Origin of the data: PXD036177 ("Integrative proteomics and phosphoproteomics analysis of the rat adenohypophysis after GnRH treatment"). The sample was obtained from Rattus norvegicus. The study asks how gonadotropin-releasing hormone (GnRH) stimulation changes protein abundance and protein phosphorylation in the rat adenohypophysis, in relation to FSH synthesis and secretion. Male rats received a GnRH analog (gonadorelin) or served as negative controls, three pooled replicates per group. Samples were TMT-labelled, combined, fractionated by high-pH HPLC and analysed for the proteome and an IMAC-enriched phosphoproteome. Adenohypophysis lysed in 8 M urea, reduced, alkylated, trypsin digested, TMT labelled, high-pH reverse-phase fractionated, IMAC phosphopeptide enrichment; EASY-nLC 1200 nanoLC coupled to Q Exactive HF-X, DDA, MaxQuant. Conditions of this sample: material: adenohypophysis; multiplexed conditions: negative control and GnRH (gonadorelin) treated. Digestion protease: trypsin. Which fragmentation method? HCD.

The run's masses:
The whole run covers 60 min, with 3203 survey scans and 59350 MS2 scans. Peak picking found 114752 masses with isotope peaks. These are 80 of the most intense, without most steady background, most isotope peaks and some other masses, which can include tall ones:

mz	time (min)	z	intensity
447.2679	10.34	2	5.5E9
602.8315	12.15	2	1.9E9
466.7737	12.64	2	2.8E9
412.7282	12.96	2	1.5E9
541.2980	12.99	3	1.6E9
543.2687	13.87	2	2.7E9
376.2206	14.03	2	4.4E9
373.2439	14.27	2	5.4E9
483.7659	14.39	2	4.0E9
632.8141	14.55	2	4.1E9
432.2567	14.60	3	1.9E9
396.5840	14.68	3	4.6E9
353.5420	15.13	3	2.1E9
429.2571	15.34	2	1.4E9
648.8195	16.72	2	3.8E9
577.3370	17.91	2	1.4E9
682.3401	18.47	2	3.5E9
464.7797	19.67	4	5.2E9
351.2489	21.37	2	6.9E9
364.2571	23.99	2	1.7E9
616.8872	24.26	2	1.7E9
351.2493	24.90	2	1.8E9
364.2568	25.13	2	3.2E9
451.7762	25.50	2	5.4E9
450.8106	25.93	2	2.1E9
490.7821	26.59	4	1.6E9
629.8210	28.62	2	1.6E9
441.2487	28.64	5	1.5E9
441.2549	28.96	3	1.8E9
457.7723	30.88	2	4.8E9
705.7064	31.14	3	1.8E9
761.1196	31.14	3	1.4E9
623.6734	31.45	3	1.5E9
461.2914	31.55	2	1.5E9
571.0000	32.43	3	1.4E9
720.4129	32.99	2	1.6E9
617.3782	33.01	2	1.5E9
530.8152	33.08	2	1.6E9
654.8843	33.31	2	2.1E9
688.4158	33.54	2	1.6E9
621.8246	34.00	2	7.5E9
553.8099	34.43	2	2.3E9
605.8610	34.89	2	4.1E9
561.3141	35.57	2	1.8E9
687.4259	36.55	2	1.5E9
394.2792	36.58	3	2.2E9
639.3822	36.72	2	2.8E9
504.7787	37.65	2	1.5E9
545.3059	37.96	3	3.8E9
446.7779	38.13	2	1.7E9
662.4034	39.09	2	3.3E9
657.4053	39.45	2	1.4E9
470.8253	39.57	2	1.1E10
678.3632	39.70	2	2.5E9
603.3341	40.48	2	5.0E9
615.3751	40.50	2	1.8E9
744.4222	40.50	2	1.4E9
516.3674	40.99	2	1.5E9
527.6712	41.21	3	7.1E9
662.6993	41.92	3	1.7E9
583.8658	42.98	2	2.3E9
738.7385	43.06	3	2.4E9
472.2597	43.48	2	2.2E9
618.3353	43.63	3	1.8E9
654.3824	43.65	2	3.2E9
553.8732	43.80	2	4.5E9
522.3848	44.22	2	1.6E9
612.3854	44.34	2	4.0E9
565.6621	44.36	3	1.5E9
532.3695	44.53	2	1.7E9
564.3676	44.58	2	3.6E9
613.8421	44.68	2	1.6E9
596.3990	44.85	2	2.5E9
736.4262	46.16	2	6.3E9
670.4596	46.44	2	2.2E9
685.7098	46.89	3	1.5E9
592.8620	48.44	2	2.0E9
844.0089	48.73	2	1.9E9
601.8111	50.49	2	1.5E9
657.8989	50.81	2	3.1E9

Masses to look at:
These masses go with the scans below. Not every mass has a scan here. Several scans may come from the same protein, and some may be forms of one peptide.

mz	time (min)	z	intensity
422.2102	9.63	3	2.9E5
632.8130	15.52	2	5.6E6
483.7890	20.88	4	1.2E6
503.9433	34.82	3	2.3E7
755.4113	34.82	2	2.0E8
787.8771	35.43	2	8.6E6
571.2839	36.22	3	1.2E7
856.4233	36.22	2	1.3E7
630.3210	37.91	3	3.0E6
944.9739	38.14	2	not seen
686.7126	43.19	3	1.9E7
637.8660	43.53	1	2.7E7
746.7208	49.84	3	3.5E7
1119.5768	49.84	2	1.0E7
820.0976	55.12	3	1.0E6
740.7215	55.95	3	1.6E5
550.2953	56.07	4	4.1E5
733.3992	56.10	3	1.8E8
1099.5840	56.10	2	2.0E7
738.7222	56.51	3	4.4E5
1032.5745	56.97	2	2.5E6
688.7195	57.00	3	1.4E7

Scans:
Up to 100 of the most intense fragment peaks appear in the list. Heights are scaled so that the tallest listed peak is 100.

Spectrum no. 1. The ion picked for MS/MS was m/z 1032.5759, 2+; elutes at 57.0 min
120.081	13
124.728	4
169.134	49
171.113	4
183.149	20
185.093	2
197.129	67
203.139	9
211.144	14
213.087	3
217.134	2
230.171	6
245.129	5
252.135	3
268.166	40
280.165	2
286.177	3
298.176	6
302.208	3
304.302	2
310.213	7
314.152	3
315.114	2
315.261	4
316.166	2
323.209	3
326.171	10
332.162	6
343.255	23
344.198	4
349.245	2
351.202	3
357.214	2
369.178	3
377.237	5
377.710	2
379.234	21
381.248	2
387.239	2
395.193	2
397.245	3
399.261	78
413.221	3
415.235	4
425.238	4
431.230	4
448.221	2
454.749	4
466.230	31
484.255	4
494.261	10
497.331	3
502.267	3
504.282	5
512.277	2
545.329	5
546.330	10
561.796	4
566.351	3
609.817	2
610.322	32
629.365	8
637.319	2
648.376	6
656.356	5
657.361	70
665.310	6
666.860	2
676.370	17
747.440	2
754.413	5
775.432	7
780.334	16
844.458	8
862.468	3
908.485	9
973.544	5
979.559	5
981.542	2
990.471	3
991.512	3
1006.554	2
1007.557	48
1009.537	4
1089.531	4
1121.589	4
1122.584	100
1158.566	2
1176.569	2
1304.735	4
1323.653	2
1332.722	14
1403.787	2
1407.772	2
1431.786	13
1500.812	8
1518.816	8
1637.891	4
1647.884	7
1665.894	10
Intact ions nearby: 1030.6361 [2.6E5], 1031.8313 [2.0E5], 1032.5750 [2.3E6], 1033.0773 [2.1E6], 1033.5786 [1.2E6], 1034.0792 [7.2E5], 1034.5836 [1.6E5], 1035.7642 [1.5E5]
Peptide: (tmt)-LPGC(cam)PPGVDPIVSFPVAL
Reliability: very strong, 99%
From: Lutropin subunit beta (Lhb, P01230)
Peak labels:
y2: 203.139
y3: 302.208
y4: 399.261
y5: 546.330
b1: 343.255
b3: 497.331
b4: 657.361
b5: 754.413
b7: 908.485
b8: 1007.557
b9: 1122.584
b11: 1332.722
b12: 1431.786
b13: 1518.816
b14: 1665.894
y4-H2O: 381.248
b13-H2O: 1500.812
b14-H2O: 1647.884
a1: 315.261
a4: 629.365
a8: 979.559
a12: 1403.787
a14: 1637.891
internal PV-CO: 169.134
internal VA: 171.113
internal PI-CO: 183.149
internal DP-CO: 185.093
internal PV: 197.129
internal PI: 211.144
internal DP: 213.087
internal FP-CO: 217.134
internal FP: 245.129
internal PPG: 252.135
internal PVA: 268.166
internal PIV: 310.213
internal SFP-H2O: 314.152
internal PGC(cam): 315.114
internal DPI: 326.171
internal SFP: 332.162
internal FPV: 344.198
internal PPGV: 351.202
internal PGVD: 369.178
internal PIVS: 397.245
internal FPVA: 415.235
internal VDPI: 425.238
internal VSFP: 431.230
internal PPGVD: 466.230
imm. F: 120.081
whole tag: 230.171

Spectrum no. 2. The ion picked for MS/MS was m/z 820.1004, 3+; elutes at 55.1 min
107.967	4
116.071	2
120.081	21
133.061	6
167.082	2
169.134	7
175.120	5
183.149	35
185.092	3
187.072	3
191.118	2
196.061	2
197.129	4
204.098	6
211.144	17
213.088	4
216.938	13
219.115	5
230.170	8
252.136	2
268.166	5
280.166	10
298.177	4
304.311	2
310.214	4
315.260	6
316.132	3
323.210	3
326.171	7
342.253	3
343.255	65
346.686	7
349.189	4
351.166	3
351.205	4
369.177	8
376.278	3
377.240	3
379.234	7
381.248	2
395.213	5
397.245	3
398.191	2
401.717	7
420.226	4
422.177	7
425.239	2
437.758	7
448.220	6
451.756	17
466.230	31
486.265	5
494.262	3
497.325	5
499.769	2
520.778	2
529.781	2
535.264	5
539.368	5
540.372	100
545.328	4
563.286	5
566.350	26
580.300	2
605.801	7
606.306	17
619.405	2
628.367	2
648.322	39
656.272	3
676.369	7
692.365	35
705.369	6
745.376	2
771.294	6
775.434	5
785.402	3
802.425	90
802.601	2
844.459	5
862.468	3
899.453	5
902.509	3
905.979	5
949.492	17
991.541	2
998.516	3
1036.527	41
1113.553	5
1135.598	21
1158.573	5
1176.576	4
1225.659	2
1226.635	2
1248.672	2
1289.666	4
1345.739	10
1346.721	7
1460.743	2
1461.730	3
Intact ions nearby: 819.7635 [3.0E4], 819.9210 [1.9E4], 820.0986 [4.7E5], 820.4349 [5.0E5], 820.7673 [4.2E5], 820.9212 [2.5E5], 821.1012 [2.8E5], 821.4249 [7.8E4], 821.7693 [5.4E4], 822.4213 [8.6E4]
Peptide: (tmt)-LPGC(triox)PPGVDPIVSFPVALSC(cam)R
Reliability: strong, 90%
From: Lutropin subunit beta (Lhb, P01230)
Peak labels:
y1: 175.120
y3: 422.177
y4: 535.264
y5: 606.306
y6: 705.369
y7: 802.425
y7 2+: 401.717
y8: 949.492
y9: 1036.527
y10: 1135.598
y11: 1248.672
y12: 1345.739
y13: 1460.743
y17 2+: 905.979
b1: 343.255
b3: 497.325
b4: 648.322
b5: 745.376
b7: 899.453
b8: 998.516
b9: 1113.553
y7-NH3: 785.402
a1: 315.260
internal PV-CO: 169.134
internal PI-CO: 183.149
internal DP-CO: 185.092
internal PV: 197.129
internal PI: 211.144
internal DP: 213.088
internal PPG: 252.136
internal PVA: 268.166
internal PIV: 310.214
internal DPI: 326.171
internal PPGV: 351.205
internal PGVD: 369.177
internal PVAL: 381.248
internal PIVS: 397.245
internal VDPI: 425.239
internal PPGVD: 466.230
internal PPGVDP: 563.286
imm. F: 120.081
whole tag: 230.170

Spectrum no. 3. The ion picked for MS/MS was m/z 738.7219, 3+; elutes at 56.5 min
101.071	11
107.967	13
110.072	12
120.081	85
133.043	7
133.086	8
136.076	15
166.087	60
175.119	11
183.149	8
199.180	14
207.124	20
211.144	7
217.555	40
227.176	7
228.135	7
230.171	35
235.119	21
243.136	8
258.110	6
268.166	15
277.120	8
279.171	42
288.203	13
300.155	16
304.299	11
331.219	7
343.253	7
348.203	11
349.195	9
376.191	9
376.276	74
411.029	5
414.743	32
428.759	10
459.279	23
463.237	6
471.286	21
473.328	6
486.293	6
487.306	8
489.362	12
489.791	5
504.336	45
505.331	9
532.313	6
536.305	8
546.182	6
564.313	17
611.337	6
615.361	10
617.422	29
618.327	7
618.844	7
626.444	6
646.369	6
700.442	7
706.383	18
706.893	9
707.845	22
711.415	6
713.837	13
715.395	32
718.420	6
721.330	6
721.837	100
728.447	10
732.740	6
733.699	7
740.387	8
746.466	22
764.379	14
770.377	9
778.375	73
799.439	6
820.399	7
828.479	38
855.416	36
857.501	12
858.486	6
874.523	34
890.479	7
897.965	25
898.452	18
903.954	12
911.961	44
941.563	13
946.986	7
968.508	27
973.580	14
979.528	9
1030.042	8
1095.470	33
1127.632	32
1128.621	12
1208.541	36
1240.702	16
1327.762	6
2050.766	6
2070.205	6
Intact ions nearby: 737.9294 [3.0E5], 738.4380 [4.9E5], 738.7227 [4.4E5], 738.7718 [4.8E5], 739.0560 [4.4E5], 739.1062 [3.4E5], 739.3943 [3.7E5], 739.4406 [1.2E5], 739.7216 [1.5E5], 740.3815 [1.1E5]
Peptide: (tmt)-TQPM(diox)TC(cam)DLPHLPGLLLF
Reliability: strong, 90%
From: Lutropin subunit beta (Lhb, P01230)
Peak labels:
y1: 166.087
y2: 279.171
b1: 331.219
b2: 459.279
b5: 820.399
b7: 1095.470
b8: 1208.541
b10 2+: 721.837
b11 2+: 778.375
b13 2+: 855.416
b14 2+: 911.961
b15 2+: 968.508
internal LPG: 268.166
internal LPH: 348.203
internal PHLPGL: 615.361
imm. Q: 101.071
imm. H: 110.072
imm. F: 120.081
imm. C(cam): 133.043
whole tag: 230.171

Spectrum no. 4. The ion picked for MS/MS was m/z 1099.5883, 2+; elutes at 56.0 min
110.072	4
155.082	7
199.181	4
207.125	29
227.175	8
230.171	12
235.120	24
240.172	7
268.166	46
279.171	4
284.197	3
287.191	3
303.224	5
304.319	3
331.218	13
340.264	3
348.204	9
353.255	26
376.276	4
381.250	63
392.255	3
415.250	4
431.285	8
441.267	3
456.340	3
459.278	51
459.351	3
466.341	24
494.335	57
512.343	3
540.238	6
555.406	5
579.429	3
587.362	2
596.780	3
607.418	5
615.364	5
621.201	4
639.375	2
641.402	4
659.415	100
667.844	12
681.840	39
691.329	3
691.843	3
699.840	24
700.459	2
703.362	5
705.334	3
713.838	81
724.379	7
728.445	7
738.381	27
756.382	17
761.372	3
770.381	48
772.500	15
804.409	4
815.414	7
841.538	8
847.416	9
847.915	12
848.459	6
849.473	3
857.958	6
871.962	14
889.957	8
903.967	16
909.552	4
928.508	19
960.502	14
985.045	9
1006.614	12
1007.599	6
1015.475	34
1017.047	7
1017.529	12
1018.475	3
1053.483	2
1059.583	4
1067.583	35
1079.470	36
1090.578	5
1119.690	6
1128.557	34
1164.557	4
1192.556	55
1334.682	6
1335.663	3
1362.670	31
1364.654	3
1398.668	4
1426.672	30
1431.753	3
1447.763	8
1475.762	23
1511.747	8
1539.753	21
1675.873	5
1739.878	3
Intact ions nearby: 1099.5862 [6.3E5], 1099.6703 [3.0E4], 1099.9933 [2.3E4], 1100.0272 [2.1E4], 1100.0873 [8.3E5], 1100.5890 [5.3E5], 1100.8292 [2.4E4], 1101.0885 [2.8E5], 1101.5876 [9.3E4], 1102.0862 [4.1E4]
Relative to scan 3, this peptide measures about 15.98 Da lighter. The peaks in common include scan 3's b1, b2 and y2. Moved by the same mass, divided by the ion's charge: that scan's b5 to 804.409, b7 to 1079.470, b8 to 1192.556, b10 2+ to 713.838, b11 2+ to 770.381.
Peptide: (tmt)-TQPM(ox)TC(cam)DLPHLPGLLLF
Reliability: very strong, 99%
From: Lutropin subunit beta (Lhb, P01230)
Peak labels:
y2: 279.171
y3: 392.255
y6: 659.415
y7: 772.500
y8: 909.552
y9: 1006.614
y10: 1119.690
y15: 1739.878
b1: 331.218
b2: 459.278
b4: 703.362
b5: 804.409
b7: 1079.470
b8: 1192.556
b10: 1426.672
b10 2+: 713.838
b11: 1539.753
b11 2+: 770.381
b13 2+: 847.416
b14 2+: 903.967
b15 2+: 960.502
b16 2+: 1017.047
b2-H2O: 441.267
b7-CH4SO: 1015.475
b8-CH4SO: 1128.557
b10-CH4SO: 1362.670
b10-NH3 2+: 705.334
b11-CH4SO: 1475.762
b11-H2O 2+: 761.372
a1: 303.224
a2: 431.285
a8: 1164.557
a10: 1398.668
precursor-CH4SO 2+: 1067.583
precursor-H2O 2+: 1090.578
internal PG: 155.082
internal LL-CO: 199.181
internal PH-CO: 207.125
internal LL: 227.175
internal PH: 235.120
internal LPG: 268.166
internal GLL: 284.197
internal LPH: 348.204
internal LPGL: 381.250
internal PGLLL: 494.335
internal PHLPGL: 615.364
internal PM(ox)TC(cam)D: 621.201
imm. H: 110.072
whole tag: 230.171
b13 2+ isotope: 847.915

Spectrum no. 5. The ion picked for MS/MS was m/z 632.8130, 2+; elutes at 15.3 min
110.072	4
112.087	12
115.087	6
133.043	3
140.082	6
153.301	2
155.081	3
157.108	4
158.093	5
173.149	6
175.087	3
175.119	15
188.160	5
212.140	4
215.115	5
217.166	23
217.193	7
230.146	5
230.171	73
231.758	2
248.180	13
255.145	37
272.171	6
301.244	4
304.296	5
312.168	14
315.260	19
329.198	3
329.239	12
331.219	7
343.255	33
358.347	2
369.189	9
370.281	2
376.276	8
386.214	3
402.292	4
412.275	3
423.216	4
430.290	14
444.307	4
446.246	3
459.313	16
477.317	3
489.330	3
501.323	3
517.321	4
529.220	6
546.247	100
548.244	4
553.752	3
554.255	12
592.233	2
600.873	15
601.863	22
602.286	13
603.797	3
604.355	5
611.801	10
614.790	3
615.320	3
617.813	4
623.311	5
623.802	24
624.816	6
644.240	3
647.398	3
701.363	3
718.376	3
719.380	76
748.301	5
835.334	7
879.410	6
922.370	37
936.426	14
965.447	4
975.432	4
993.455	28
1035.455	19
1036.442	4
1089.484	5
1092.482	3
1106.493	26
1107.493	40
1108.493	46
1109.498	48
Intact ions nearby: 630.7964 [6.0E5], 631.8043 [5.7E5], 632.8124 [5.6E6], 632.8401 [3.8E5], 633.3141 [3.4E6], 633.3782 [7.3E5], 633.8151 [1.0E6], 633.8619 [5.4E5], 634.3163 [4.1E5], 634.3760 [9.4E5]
Peptide: (tmt)-LSSSDC(cam)GGPR
Reliability: very strong, 99%
From: Lutropin subunit beta (Lhb, P01230)
Peak labels:
y1: 175.119
y2: 272.171
y3: 329.198
y4: 386.214
y5: 546.247
y7: 748.301
y8: 835.334
y9: 922.370
b1: 343.255
b2: 430.290
b3: 517.321
b4: 604.355
b5: 719.380
b6: 879.410
b7: 936.426
b8: 993.455
y1-H2O: 157.108
y1-NH3: 158.093
y2-NH3: 255.145
y3-NH3: 312.168
y4-NH3: 369.189
y5-NH3: 529.220
y6-NH3: 644.240
b2-H2O: 412.275
b5-H2O: 701.363
b8-H2O: 975.432
a1: 315.260
a2: 402.292
a3: 489.330
precursor-H2O 2+: 623.802
internal GP: 155.081
imm. R-NH3: 112.087
imm. C(cam): 133.043
whole tag: 230.171

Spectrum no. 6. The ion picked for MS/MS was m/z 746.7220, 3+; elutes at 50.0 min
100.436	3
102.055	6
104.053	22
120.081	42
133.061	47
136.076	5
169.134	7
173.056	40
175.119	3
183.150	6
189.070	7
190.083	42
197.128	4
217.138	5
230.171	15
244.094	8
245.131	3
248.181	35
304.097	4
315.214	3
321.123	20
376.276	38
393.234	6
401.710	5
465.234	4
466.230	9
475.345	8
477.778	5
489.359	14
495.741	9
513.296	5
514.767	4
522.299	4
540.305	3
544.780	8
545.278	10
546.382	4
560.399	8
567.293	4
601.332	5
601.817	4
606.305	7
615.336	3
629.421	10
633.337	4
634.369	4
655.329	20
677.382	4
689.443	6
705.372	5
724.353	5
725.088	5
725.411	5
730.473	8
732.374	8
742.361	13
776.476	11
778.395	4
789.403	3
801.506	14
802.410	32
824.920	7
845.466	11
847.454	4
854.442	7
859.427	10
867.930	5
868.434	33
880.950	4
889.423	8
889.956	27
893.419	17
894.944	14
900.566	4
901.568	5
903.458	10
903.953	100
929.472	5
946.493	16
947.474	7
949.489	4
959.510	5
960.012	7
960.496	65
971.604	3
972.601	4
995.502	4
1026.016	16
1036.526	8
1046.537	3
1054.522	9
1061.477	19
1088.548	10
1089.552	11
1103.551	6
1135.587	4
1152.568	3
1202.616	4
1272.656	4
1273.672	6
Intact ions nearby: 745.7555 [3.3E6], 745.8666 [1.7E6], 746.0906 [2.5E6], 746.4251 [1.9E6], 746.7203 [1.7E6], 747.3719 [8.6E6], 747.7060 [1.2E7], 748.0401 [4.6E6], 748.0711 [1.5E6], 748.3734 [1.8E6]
Against scan 2, this peptide measures about 220.14 Da lighter. The peaks in common include that scan's y1, y5, y6, y7, y7 2+, y8, y9 and y10. Shifted by that mass: that scan's b8 to 778.395, b9 to 893.419.
Peptide: LPGC(cam)PPGVDPIVSFPVALSC(cam)R
Reliability: moderate, 75%
From: Lutropin subunit beta (Lhb, P01230), if the peptide is right
Peak labels:
y1: 175.119
y5: 606.305
y6: 705.372
y7: 802.410
y7 2+: 401.710
y8: 949.489
y9: 1036.526
y10: 1135.587
b8: 778.395
b9: 893.419
b11: 1103.551
b12: 1202.616
y20-NH3 2+: 1054.522
a2: 183.150
imm. F: 120.081

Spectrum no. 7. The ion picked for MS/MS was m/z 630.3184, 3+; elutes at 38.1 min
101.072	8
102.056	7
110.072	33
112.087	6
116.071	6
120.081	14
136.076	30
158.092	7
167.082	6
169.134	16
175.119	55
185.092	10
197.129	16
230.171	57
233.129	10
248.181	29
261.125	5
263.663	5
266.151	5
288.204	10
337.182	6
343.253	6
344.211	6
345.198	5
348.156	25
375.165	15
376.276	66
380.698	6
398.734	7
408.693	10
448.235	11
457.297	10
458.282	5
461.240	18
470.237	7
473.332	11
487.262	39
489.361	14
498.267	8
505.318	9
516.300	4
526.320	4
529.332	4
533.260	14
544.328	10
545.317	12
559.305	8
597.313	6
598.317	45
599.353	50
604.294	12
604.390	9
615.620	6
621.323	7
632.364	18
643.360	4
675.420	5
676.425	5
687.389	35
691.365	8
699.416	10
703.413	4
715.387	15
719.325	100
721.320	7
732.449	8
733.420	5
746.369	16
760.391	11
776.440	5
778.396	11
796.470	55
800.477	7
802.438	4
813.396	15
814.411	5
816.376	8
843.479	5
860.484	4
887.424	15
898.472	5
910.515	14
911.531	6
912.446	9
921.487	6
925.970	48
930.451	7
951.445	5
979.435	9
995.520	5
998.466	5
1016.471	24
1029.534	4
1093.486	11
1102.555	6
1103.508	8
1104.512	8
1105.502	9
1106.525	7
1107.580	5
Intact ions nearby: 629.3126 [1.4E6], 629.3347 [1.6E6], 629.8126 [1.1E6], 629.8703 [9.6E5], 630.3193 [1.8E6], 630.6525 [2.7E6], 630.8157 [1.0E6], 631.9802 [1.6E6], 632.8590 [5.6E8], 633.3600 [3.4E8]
Peptide: (tmt)-GMDADPYNPVLPTNR
Reliability: very strong, 99%
From: RNA polymerase II-associated protein 3 (Rpap3, Q68FQ7)
Peak labels:
y1: 175.119
y4: 487.262
y6: 699.416
y7: 796.470
y7 2+: 398.734
y8: 910.515
b3: 533.260
b4: 604.294
b5: 719.325
b6: 816.376
b7: 979.435
b8: 1093.486
y1-NH3: 158.092
y4-NH3: 470.237
a7: 951.445
internal PYN: 375.165
imm. R-NH3: 112.087
imm. Y: 136.076
whole tag: 230.171

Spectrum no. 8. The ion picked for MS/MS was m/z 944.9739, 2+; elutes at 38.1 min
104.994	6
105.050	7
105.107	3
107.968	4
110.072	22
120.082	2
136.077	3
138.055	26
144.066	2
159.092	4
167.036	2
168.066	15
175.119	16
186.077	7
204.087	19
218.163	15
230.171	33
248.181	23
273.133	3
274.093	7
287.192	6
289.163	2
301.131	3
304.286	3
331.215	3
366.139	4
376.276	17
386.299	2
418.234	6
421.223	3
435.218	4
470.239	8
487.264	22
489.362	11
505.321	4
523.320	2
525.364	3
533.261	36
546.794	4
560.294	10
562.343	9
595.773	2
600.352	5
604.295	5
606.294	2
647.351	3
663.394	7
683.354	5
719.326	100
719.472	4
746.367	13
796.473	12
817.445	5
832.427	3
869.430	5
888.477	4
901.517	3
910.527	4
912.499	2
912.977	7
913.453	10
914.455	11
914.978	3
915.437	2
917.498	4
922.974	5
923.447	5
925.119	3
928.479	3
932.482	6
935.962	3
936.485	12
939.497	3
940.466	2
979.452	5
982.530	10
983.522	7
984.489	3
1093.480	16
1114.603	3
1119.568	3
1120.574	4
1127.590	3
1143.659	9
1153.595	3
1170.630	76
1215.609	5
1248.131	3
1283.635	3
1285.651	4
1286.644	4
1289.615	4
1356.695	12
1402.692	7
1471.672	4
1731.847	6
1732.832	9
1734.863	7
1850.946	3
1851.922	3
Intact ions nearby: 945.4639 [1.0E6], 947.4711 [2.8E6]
Same neutral mass as scan 7, at another charge and at about the same time. Recurring here: that scan's b3, b4, b5, b7, b8, y1, y4 and y7.
Peptide: (tmt)-GMDADPYNPVLPTNR
Reliability: very strong, 99%
From: RNA polymerase II-associated protein 3 (Rpap3, Q68FQ7)
Peak labels:
y1: 175.119
y2: 289.163
y4: 487.264
y5: 600.352
y7: 796.473
y10: 1170.630
y11: 1285.651
y12: 1356.695
b1: 287.192
b2: 418.234
b3: 533.261
b4: 604.295
b5: 719.326
b7: 979.452
b8: 1093.480
b10: 1289.615
b11: 1402.692
y4-NH3: 470.239
y10-NH3: 1153.595
precursor-H2O 2+: 935.962
imm. Y: 136.077
whole tag: 230.171
y11 isotope: 1286.644

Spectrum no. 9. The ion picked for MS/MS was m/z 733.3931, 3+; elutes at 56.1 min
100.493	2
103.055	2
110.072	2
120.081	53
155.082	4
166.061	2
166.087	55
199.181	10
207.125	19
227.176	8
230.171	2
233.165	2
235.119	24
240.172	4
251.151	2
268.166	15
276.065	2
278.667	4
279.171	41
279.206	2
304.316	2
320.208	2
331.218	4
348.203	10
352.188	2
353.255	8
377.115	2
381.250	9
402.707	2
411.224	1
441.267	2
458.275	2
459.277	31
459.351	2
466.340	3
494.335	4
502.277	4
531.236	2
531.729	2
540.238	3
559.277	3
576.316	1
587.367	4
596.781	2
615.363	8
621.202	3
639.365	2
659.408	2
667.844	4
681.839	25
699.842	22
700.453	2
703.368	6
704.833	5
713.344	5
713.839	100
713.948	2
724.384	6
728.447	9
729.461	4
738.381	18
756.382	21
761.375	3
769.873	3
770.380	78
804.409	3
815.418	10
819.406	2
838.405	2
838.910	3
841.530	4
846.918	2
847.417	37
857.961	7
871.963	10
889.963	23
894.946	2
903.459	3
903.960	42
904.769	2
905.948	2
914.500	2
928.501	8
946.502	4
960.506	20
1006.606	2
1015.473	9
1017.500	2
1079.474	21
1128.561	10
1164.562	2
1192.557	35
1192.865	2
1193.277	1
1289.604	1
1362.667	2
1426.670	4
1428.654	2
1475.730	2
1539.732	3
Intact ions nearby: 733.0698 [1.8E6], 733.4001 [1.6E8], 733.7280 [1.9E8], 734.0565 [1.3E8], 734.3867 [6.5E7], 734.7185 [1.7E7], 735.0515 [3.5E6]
Same neutral mass as scan 4, in a different charge state and at about the same time. Recurring here: that scan's b10 2+, b11 2+, b13 2+, b14 2+, b15 2+, y2, y6 and y9.
Peptide: (tmt)-TQPM(ox)TC(cam)DLPHLPGLLLF
Reliability: very strong, 99%
From: Lutropin subunit beta (Lhb, P01230)
Peak labels:
y1: 166.087
y2: 279.171
y6: 659.408
y9: 1006.606
b1: 331.218
b2: 459.277
b4: 703.368
b5: 804.409
b7: 1079.474
b8: 1192.557
b9: 1289.604
b10: 1426.670
b10 2+: 713.839
b11 2+: 770.380
b13 2+: 847.417
b14 2+: 903.960
b15 2+: 960.506
b2-H2O: 441.267
b4-CH4SO: 639.365
b7-CH4SO: 1015.473
b8-CH4SO: 1128.561
b10-CH4SO: 1362.667
b10-H2O 2+: 704.833
b11-H2O 2+: 761.375
b13-H2O 2+: 838.405
b13-NH3 2+: 838.910
b14-H2O 2+: 894.946
a8: 1164.562
internal PG: 155.082
internal LL-CO: 199.181
internal PH-CO: 207.125
internal LL: 227.176
internal PH: 235.119
internal HL: 251.151
internal LPG: 268.166
internal C(cam)D: 276.065
internal LPH: 348.203
internal TC(cam)D: 377.115
internal LPGL: 381.250
internal PGLLL: 494.335
internal PHLPG: 502.277
internal PHLPGL: 615.363
internal PM(ox)TC(cam)D: 621.202
imm. H: 110.072
imm. F: 120.081
whole tag: 230.171

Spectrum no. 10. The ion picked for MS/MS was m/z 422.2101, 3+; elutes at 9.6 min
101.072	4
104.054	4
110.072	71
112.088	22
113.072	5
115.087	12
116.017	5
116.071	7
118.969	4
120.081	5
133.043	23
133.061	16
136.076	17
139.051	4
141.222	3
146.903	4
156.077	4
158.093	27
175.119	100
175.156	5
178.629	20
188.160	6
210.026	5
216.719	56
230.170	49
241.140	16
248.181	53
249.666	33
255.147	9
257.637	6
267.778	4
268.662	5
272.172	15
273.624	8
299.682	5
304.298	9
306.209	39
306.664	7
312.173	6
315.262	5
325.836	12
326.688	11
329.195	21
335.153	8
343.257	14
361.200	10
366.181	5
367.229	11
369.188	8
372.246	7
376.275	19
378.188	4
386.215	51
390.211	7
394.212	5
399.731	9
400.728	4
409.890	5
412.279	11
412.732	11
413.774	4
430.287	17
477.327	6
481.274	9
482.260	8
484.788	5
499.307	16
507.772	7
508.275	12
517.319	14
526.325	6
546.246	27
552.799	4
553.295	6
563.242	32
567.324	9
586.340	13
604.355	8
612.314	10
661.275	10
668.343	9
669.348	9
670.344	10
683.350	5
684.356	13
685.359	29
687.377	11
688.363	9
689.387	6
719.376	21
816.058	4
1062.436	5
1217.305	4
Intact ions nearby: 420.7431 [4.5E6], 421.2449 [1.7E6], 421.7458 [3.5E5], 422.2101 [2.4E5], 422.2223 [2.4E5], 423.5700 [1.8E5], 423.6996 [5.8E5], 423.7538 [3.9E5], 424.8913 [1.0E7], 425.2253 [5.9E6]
The same neutral mass as scan 5, at another charge, but 6 min earlier. The peaks in common include that scan's b3, b4, b5, y1, y2, y3, y4 and y5.
Peptide: (tmt)-LSSSDC(cam)GGPR
Reliability: very strong, 99%
From: Lutropin subunit beta (Lhb, P01230)
Peak labels:
y1: 175.119
y2: 272.172
y3: 329.195
y4: 386.215
y5: 546.246
y5 2+: 273.624
y6: 661.275
b1: 343.257
b2: 430.287
b3: 517.319
b4: 604.355
b5: 719.376
y1-NH3: 158.093
y2-NH3: 255.147
y4-NH3: 369.188
b2-H2O: 412.279
b3-H2O: 499.307
b4-H2O: 586.340
a1: 315.262
imm. R-NH3: 112.088
imm. C(cam): 133.043
whole tag: 230.170

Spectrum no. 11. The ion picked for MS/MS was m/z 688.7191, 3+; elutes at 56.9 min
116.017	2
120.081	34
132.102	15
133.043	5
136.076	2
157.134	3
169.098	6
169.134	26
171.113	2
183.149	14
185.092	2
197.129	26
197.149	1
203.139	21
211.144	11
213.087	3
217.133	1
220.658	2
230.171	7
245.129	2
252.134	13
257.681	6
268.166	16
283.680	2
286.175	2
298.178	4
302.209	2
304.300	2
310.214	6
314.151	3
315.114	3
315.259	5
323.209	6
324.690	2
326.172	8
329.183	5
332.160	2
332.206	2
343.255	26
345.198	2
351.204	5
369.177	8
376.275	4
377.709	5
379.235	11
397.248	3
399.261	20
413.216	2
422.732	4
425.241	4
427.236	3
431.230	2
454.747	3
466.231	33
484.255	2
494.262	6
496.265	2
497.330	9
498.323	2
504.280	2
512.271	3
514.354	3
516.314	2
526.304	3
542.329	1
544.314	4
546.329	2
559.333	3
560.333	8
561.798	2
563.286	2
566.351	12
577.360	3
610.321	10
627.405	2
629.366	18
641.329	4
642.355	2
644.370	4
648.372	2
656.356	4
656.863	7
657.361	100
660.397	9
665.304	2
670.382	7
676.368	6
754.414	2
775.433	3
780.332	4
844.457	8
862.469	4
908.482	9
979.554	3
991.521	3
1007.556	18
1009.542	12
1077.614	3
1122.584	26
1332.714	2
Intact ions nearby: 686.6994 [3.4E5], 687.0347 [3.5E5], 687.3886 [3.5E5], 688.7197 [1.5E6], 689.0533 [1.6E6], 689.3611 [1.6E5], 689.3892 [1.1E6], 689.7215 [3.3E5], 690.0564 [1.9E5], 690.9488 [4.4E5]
The same neutral mass as scan 1, in a different charge state and at about the same time. The peaks in common include scan 1's b7, b8, b9, b11, y2, y3, y4 and y5.
Peptide: (tmt)-LPGC(cam)PPGVDPIVSFPVAL
Reliability: very strong, 99%
From: Lutropin subunit beta (Lhb, P01230)
Peak labels:
y1: 132.102
y2: 203.139
y3: 302.209
y4: 399.261
y5: 546.329
b1: 343.255
b3: 497.330
b4: 657.361
b5: 754.414
b7: 908.482
b8: 1007.556
b9: 1122.584
b11: 1332.714
a1: 315.259
a4: 629.366
internal PPG: 252.134
internal PVA: 268.166
internal PIV: 310.214
internal SFP-H2O: 314.151
internal PGC(cam): 315.114
internal DPI: 326.172
internal SFP: 332.160
internal PPGV: 351.204
internal PGVD: 369.177
internal PIVS: 397.248
internal VDPI: 425.241
internal VSFP: 431.230
internal PPGVD: 466.231
internal PIVSF: 544.314
internal PPGVDP: 563.286
imm. F: 120.081
imm. C(cam): 133.043
whole tag: 230.171

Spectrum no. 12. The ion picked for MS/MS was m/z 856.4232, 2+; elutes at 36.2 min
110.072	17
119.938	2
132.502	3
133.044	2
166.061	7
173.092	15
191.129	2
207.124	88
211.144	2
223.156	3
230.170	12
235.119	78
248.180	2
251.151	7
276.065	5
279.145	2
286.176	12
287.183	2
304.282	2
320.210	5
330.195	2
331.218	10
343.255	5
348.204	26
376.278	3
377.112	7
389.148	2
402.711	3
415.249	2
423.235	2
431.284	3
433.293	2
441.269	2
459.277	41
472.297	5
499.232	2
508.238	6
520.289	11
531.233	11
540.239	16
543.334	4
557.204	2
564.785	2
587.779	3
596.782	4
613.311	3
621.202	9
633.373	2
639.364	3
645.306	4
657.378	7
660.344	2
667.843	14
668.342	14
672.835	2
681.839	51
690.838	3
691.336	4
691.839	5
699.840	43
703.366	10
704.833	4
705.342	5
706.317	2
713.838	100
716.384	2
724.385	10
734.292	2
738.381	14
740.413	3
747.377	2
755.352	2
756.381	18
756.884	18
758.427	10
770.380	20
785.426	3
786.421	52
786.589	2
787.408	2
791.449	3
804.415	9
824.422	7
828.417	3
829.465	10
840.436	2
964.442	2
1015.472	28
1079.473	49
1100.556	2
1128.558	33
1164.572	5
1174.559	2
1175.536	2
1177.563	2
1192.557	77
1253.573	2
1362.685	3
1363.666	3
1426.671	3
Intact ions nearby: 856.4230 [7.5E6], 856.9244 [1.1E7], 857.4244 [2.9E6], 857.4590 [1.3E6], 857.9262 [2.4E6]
Relative to scan 9, the neutral mass is about 486.33 Da lighter. Recurring here: that scan's b2, b4, b5, b7, b8, b10, b10 2+ and b11 2+. Shifted by that mass: that scan's y9 to 520.289 (y5 here).
Peptide: (tmt)-TQPM(ox)TC(cam)DLPHLPG
Reliability: strong, 95%
From: Lutropin subunit beta (Lhb, P01230)
Peak labels:
y2: 173.092
y3: 286.176
y4: 423.235
y5: 520.289
y6: 633.373
y11: 1253.573
b1: 331.218
b2: 459.277
b4: 703.366
b5: 804.415
b6: 964.442
b7: 1079.473
b8: 1192.557
b10: 1426.671
b10 2+: 713.838
b11 2+: 770.380
b2-H2O: 441.269
b4-CH4SO: 639.364
b5-CH4SO: 740.413
b7-CH4SO: 1015.472
b8-CH4SO: 1128.558
b8-NH3: 1175.536
b10-H2O 2+: 704.833
a2: 431.284
precursor-CH4SO 2+: 824.422
internal LPH: 348.204
internal TC(cam)D: 377.112
internal C(cam)DL: 389.148
internal PM(ox)TC(cam)D: 621.202
internal PM(ox)TC(cam)DL: 734.292
imm. H: 110.072
imm. C(cam): 133.044
whole tag: 230.170

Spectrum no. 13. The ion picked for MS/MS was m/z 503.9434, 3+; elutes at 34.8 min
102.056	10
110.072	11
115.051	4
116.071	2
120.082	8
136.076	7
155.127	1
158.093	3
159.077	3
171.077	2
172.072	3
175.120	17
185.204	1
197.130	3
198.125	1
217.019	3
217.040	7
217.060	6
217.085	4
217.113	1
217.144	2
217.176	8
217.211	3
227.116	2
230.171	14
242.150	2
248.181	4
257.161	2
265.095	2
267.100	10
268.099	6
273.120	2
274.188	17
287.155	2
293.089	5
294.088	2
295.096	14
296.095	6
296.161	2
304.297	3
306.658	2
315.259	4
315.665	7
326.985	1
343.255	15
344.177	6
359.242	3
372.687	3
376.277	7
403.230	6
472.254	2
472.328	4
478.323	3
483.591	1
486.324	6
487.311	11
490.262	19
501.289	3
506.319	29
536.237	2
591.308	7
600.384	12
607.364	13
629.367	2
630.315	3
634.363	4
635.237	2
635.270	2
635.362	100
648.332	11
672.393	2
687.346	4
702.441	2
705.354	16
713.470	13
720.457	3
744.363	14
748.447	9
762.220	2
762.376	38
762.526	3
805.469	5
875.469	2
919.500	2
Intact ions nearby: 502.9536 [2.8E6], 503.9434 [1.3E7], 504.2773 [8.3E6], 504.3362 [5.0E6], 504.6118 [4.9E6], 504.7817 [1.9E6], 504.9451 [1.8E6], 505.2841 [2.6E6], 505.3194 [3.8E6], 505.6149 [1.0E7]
Peptide: (tmt)-LYEIGGGTSEVR
Reliability: very strong, 99%
From: Isovaleryl-CoA dehydrogenase, mitochondrial (Ivd, P12007)
Peak labels:
y1: 175.120
y2: 274.188
y3: 403.230
y4: 490.262
y5: 591.308
y5 2+: 296.161
y6: 648.332
y7: 705.354
y8: 762.376
b1: 343.255
b2: 506.319
b3: 635.362
b4: 748.447
b5: 805.469
y1-NH3: 158.093
y2-NH3: 257.161
y4-H2O: 472.254
y5-H2O 2+: 287.155
y6-H2O 2+: 315.665
y7-H2O: 687.346
y7-H2O 2+: 344.177
y8-H2O: 744.363
y8-H2O 2+: 372.687
a1: 315.259
a2: 478.323
a3: 607.364
internal GG: 115.051
internal GT: 159.077
internal GGG: 172.072
internal GGGT: 273.120
imm. E: 102.056
imm. Y: 136.076
whole tag: 230.171

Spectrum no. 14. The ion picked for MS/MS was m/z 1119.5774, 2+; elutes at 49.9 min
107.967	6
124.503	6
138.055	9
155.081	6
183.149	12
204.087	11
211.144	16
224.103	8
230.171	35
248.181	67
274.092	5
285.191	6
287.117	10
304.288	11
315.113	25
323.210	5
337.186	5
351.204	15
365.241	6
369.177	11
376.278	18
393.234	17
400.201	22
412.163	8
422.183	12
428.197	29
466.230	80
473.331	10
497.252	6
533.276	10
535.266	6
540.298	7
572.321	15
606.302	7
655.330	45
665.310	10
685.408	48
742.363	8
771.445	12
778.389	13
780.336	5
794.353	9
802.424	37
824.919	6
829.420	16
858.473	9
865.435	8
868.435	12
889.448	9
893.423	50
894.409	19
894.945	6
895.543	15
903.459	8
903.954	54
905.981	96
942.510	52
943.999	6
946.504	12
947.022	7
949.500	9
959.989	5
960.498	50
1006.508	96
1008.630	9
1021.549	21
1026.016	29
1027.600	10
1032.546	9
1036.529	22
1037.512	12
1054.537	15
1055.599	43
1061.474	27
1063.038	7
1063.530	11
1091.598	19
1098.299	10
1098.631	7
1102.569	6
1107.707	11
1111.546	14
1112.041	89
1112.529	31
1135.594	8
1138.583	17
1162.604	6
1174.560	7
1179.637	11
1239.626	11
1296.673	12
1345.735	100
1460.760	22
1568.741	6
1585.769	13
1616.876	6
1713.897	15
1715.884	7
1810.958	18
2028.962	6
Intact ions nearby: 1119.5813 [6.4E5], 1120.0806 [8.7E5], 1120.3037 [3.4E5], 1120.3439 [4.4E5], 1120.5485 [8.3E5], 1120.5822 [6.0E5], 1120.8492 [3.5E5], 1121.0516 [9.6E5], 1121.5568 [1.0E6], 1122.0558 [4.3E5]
Compared with scan 2, this peptide measures about 220.14 Da lighter. Shared peaks include scan 2's y5, y7, y8, y9, y10, y12, y13 and y17 2+. Shifted by that mass: scan 2's b8 to 778.389, b9 to 893.423.
Peptide: LPGC(cam)PPGVDPIVSFPVALSC(cam)R
Reliability: very strong, 99%
From: Lutropin subunit beta (Lhb, P01230)
Peak labels:
y3: 422.183
y4: 535.266
y5: 606.302
y7: 802.424
y8: 949.500
y9: 1036.529
y10: 1135.594
y12: 1345.735
y13: 1460.760
y16: 1713.897
y17: 1810.958
y17 2+: 905.981
y20 2+: 1063.038
b2: 211.144
b4: 428.197
b8: 778.389
b9: 893.423
a2: 183.149
a4: 400.201
internal PGC(cam): 315.113
internal PPGV: 351.204
internal PGVD: 369.177
internal PGC(cam)P: 412.163
internal PPGVD: 466.230
y20 2+ isotope: 1063.530

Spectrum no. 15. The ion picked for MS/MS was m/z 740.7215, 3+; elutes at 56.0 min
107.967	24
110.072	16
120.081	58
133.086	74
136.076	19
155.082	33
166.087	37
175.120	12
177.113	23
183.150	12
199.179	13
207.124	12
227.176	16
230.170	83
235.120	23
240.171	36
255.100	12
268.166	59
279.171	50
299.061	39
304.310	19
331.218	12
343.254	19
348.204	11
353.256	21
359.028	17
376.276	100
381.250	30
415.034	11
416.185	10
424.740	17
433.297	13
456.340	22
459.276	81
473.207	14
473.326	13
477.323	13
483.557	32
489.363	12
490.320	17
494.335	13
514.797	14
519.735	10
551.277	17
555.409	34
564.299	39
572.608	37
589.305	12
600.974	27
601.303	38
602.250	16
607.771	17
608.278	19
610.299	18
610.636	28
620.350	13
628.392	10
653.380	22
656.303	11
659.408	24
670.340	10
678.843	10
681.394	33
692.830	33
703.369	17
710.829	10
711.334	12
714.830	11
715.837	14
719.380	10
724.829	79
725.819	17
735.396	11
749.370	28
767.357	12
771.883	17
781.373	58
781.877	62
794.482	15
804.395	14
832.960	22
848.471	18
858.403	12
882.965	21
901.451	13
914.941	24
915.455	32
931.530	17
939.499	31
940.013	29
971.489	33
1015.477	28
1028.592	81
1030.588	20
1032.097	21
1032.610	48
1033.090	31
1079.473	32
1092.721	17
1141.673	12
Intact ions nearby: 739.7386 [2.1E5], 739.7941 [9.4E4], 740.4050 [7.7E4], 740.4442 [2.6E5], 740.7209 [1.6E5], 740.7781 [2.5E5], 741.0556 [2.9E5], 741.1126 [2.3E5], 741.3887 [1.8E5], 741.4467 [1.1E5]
Peptide: unassigned

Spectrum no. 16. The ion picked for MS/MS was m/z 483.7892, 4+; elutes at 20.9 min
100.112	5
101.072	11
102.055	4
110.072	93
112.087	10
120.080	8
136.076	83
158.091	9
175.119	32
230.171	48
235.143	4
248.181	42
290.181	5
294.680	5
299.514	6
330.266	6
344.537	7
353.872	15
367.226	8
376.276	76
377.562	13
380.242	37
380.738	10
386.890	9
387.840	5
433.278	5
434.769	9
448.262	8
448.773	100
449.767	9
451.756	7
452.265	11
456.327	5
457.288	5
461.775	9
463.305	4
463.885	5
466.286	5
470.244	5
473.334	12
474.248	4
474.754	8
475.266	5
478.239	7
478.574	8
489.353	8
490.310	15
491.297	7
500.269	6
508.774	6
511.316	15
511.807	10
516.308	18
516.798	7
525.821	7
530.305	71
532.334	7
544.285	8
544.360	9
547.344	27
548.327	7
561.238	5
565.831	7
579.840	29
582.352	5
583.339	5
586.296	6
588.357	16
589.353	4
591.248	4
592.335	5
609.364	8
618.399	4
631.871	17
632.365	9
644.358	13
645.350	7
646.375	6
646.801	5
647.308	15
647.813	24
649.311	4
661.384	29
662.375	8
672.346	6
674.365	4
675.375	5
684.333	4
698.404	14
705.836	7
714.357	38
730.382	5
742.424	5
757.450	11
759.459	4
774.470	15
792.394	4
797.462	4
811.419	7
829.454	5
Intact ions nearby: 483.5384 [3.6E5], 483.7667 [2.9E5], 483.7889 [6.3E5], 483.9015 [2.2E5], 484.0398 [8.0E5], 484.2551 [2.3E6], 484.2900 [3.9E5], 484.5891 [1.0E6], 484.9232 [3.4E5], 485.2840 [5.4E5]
Peptide: (tmt)-K(tmt)GDHYVLNGNK(tmt)
Reliability: very strong, 99%
From: Isovaleryl-CoA dehydrogenase, mitochondrial (Ivd, P12007)
Peak labels:
y1: 376.276
y3: 547.344
y4: 661.384
y5: 774.470
b3 2+: 380.242
b4 2+: 448.773
b4 3+: 299.514
b5 2+: 530.305
b5 3+: 353.872
b6 2+: 579.840
b6 3+: 386.890
y4-NH3: 644.358
y5-NH3: 757.450
imm. H: 110.072
imm. Y: 136.076
whole tag: 230.171

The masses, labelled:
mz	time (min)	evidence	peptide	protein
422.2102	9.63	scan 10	(tmt)-LSSSDC(cam)GGPR	Lhb
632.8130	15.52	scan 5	(tmt)-LSSSDC(cam)GGPR	Lhb
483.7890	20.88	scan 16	(tmt)-K(tmt)GDHYVLNGNK(tmt)	Ivd
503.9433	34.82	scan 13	(tmt)-LYEIGGGTSEVR	Ivd
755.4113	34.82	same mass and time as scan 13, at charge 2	(tmt)-LYEIGGGTSEVR	Ivd
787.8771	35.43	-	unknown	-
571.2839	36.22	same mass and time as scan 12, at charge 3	(tmt)-TQPM(ox)TC(cam)DLPHLPG	Lhb
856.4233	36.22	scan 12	(tmt)-TQPM(ox)TC(cam)DLPHLPG	Lhb
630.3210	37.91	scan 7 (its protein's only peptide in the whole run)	(tmt)-GMDADPYNPVLPTNR	Rpap3 (rests on one peptide)
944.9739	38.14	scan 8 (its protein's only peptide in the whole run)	(tmt)-GMDADPYNPVLPTNR	Rpap3 (rests on one peptide)
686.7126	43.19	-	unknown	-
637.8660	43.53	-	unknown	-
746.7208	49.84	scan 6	LPGC(cam)PPGVDPIVSFPVALSC(cam)R (uncertain)	Lhb, if the peptide is right
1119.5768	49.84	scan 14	LPGC(cam)PPGVDPIVSFPVALSC(cam)R	Lhb
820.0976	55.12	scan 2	(tmt)-LPGC(triox)PPGVDPIVSFPVALSC(cam)R	Lhb
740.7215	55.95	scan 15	unknown	-
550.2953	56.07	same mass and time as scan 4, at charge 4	(tmt)-TQPM(ox)TC(cam)DLPHLPGLLLF	Lhb
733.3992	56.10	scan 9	(tmt)-TQPM(ox)TC(cam)DLPHLPGLLLF	Lhb
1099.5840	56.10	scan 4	(tmt)-TQPM(ox)TC(cam)DLPHLPGLLLF	Lhb
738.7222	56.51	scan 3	(tmt)-TQPM(diox)TC(cam)DLPHLPGLLLF	Lhb
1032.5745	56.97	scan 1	(tmt)-LPGC(cam)PPGVDPIVSFPVAL	Lhb
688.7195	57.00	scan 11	(tmt)-LPGC(cam)PPGVDPIVSFPVAL	Lhb

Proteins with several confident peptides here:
- Scans 1, 2, 3, 4, 5, 9, 10, 11, 12 and 14: 5 peptides of Lutropin subunit beta (Lhb, P01230). These scans cover residues 89-109 and 115-141 of its 141 residues. Scan 6 may belong here too.
- Scans 13 and 16: 2 peptides of Isovaleryl-CoA dehydrogenase, mitochondrial (Ivd, P12007). These scans cover residues 184-194 and 400-411 of its 424 residues.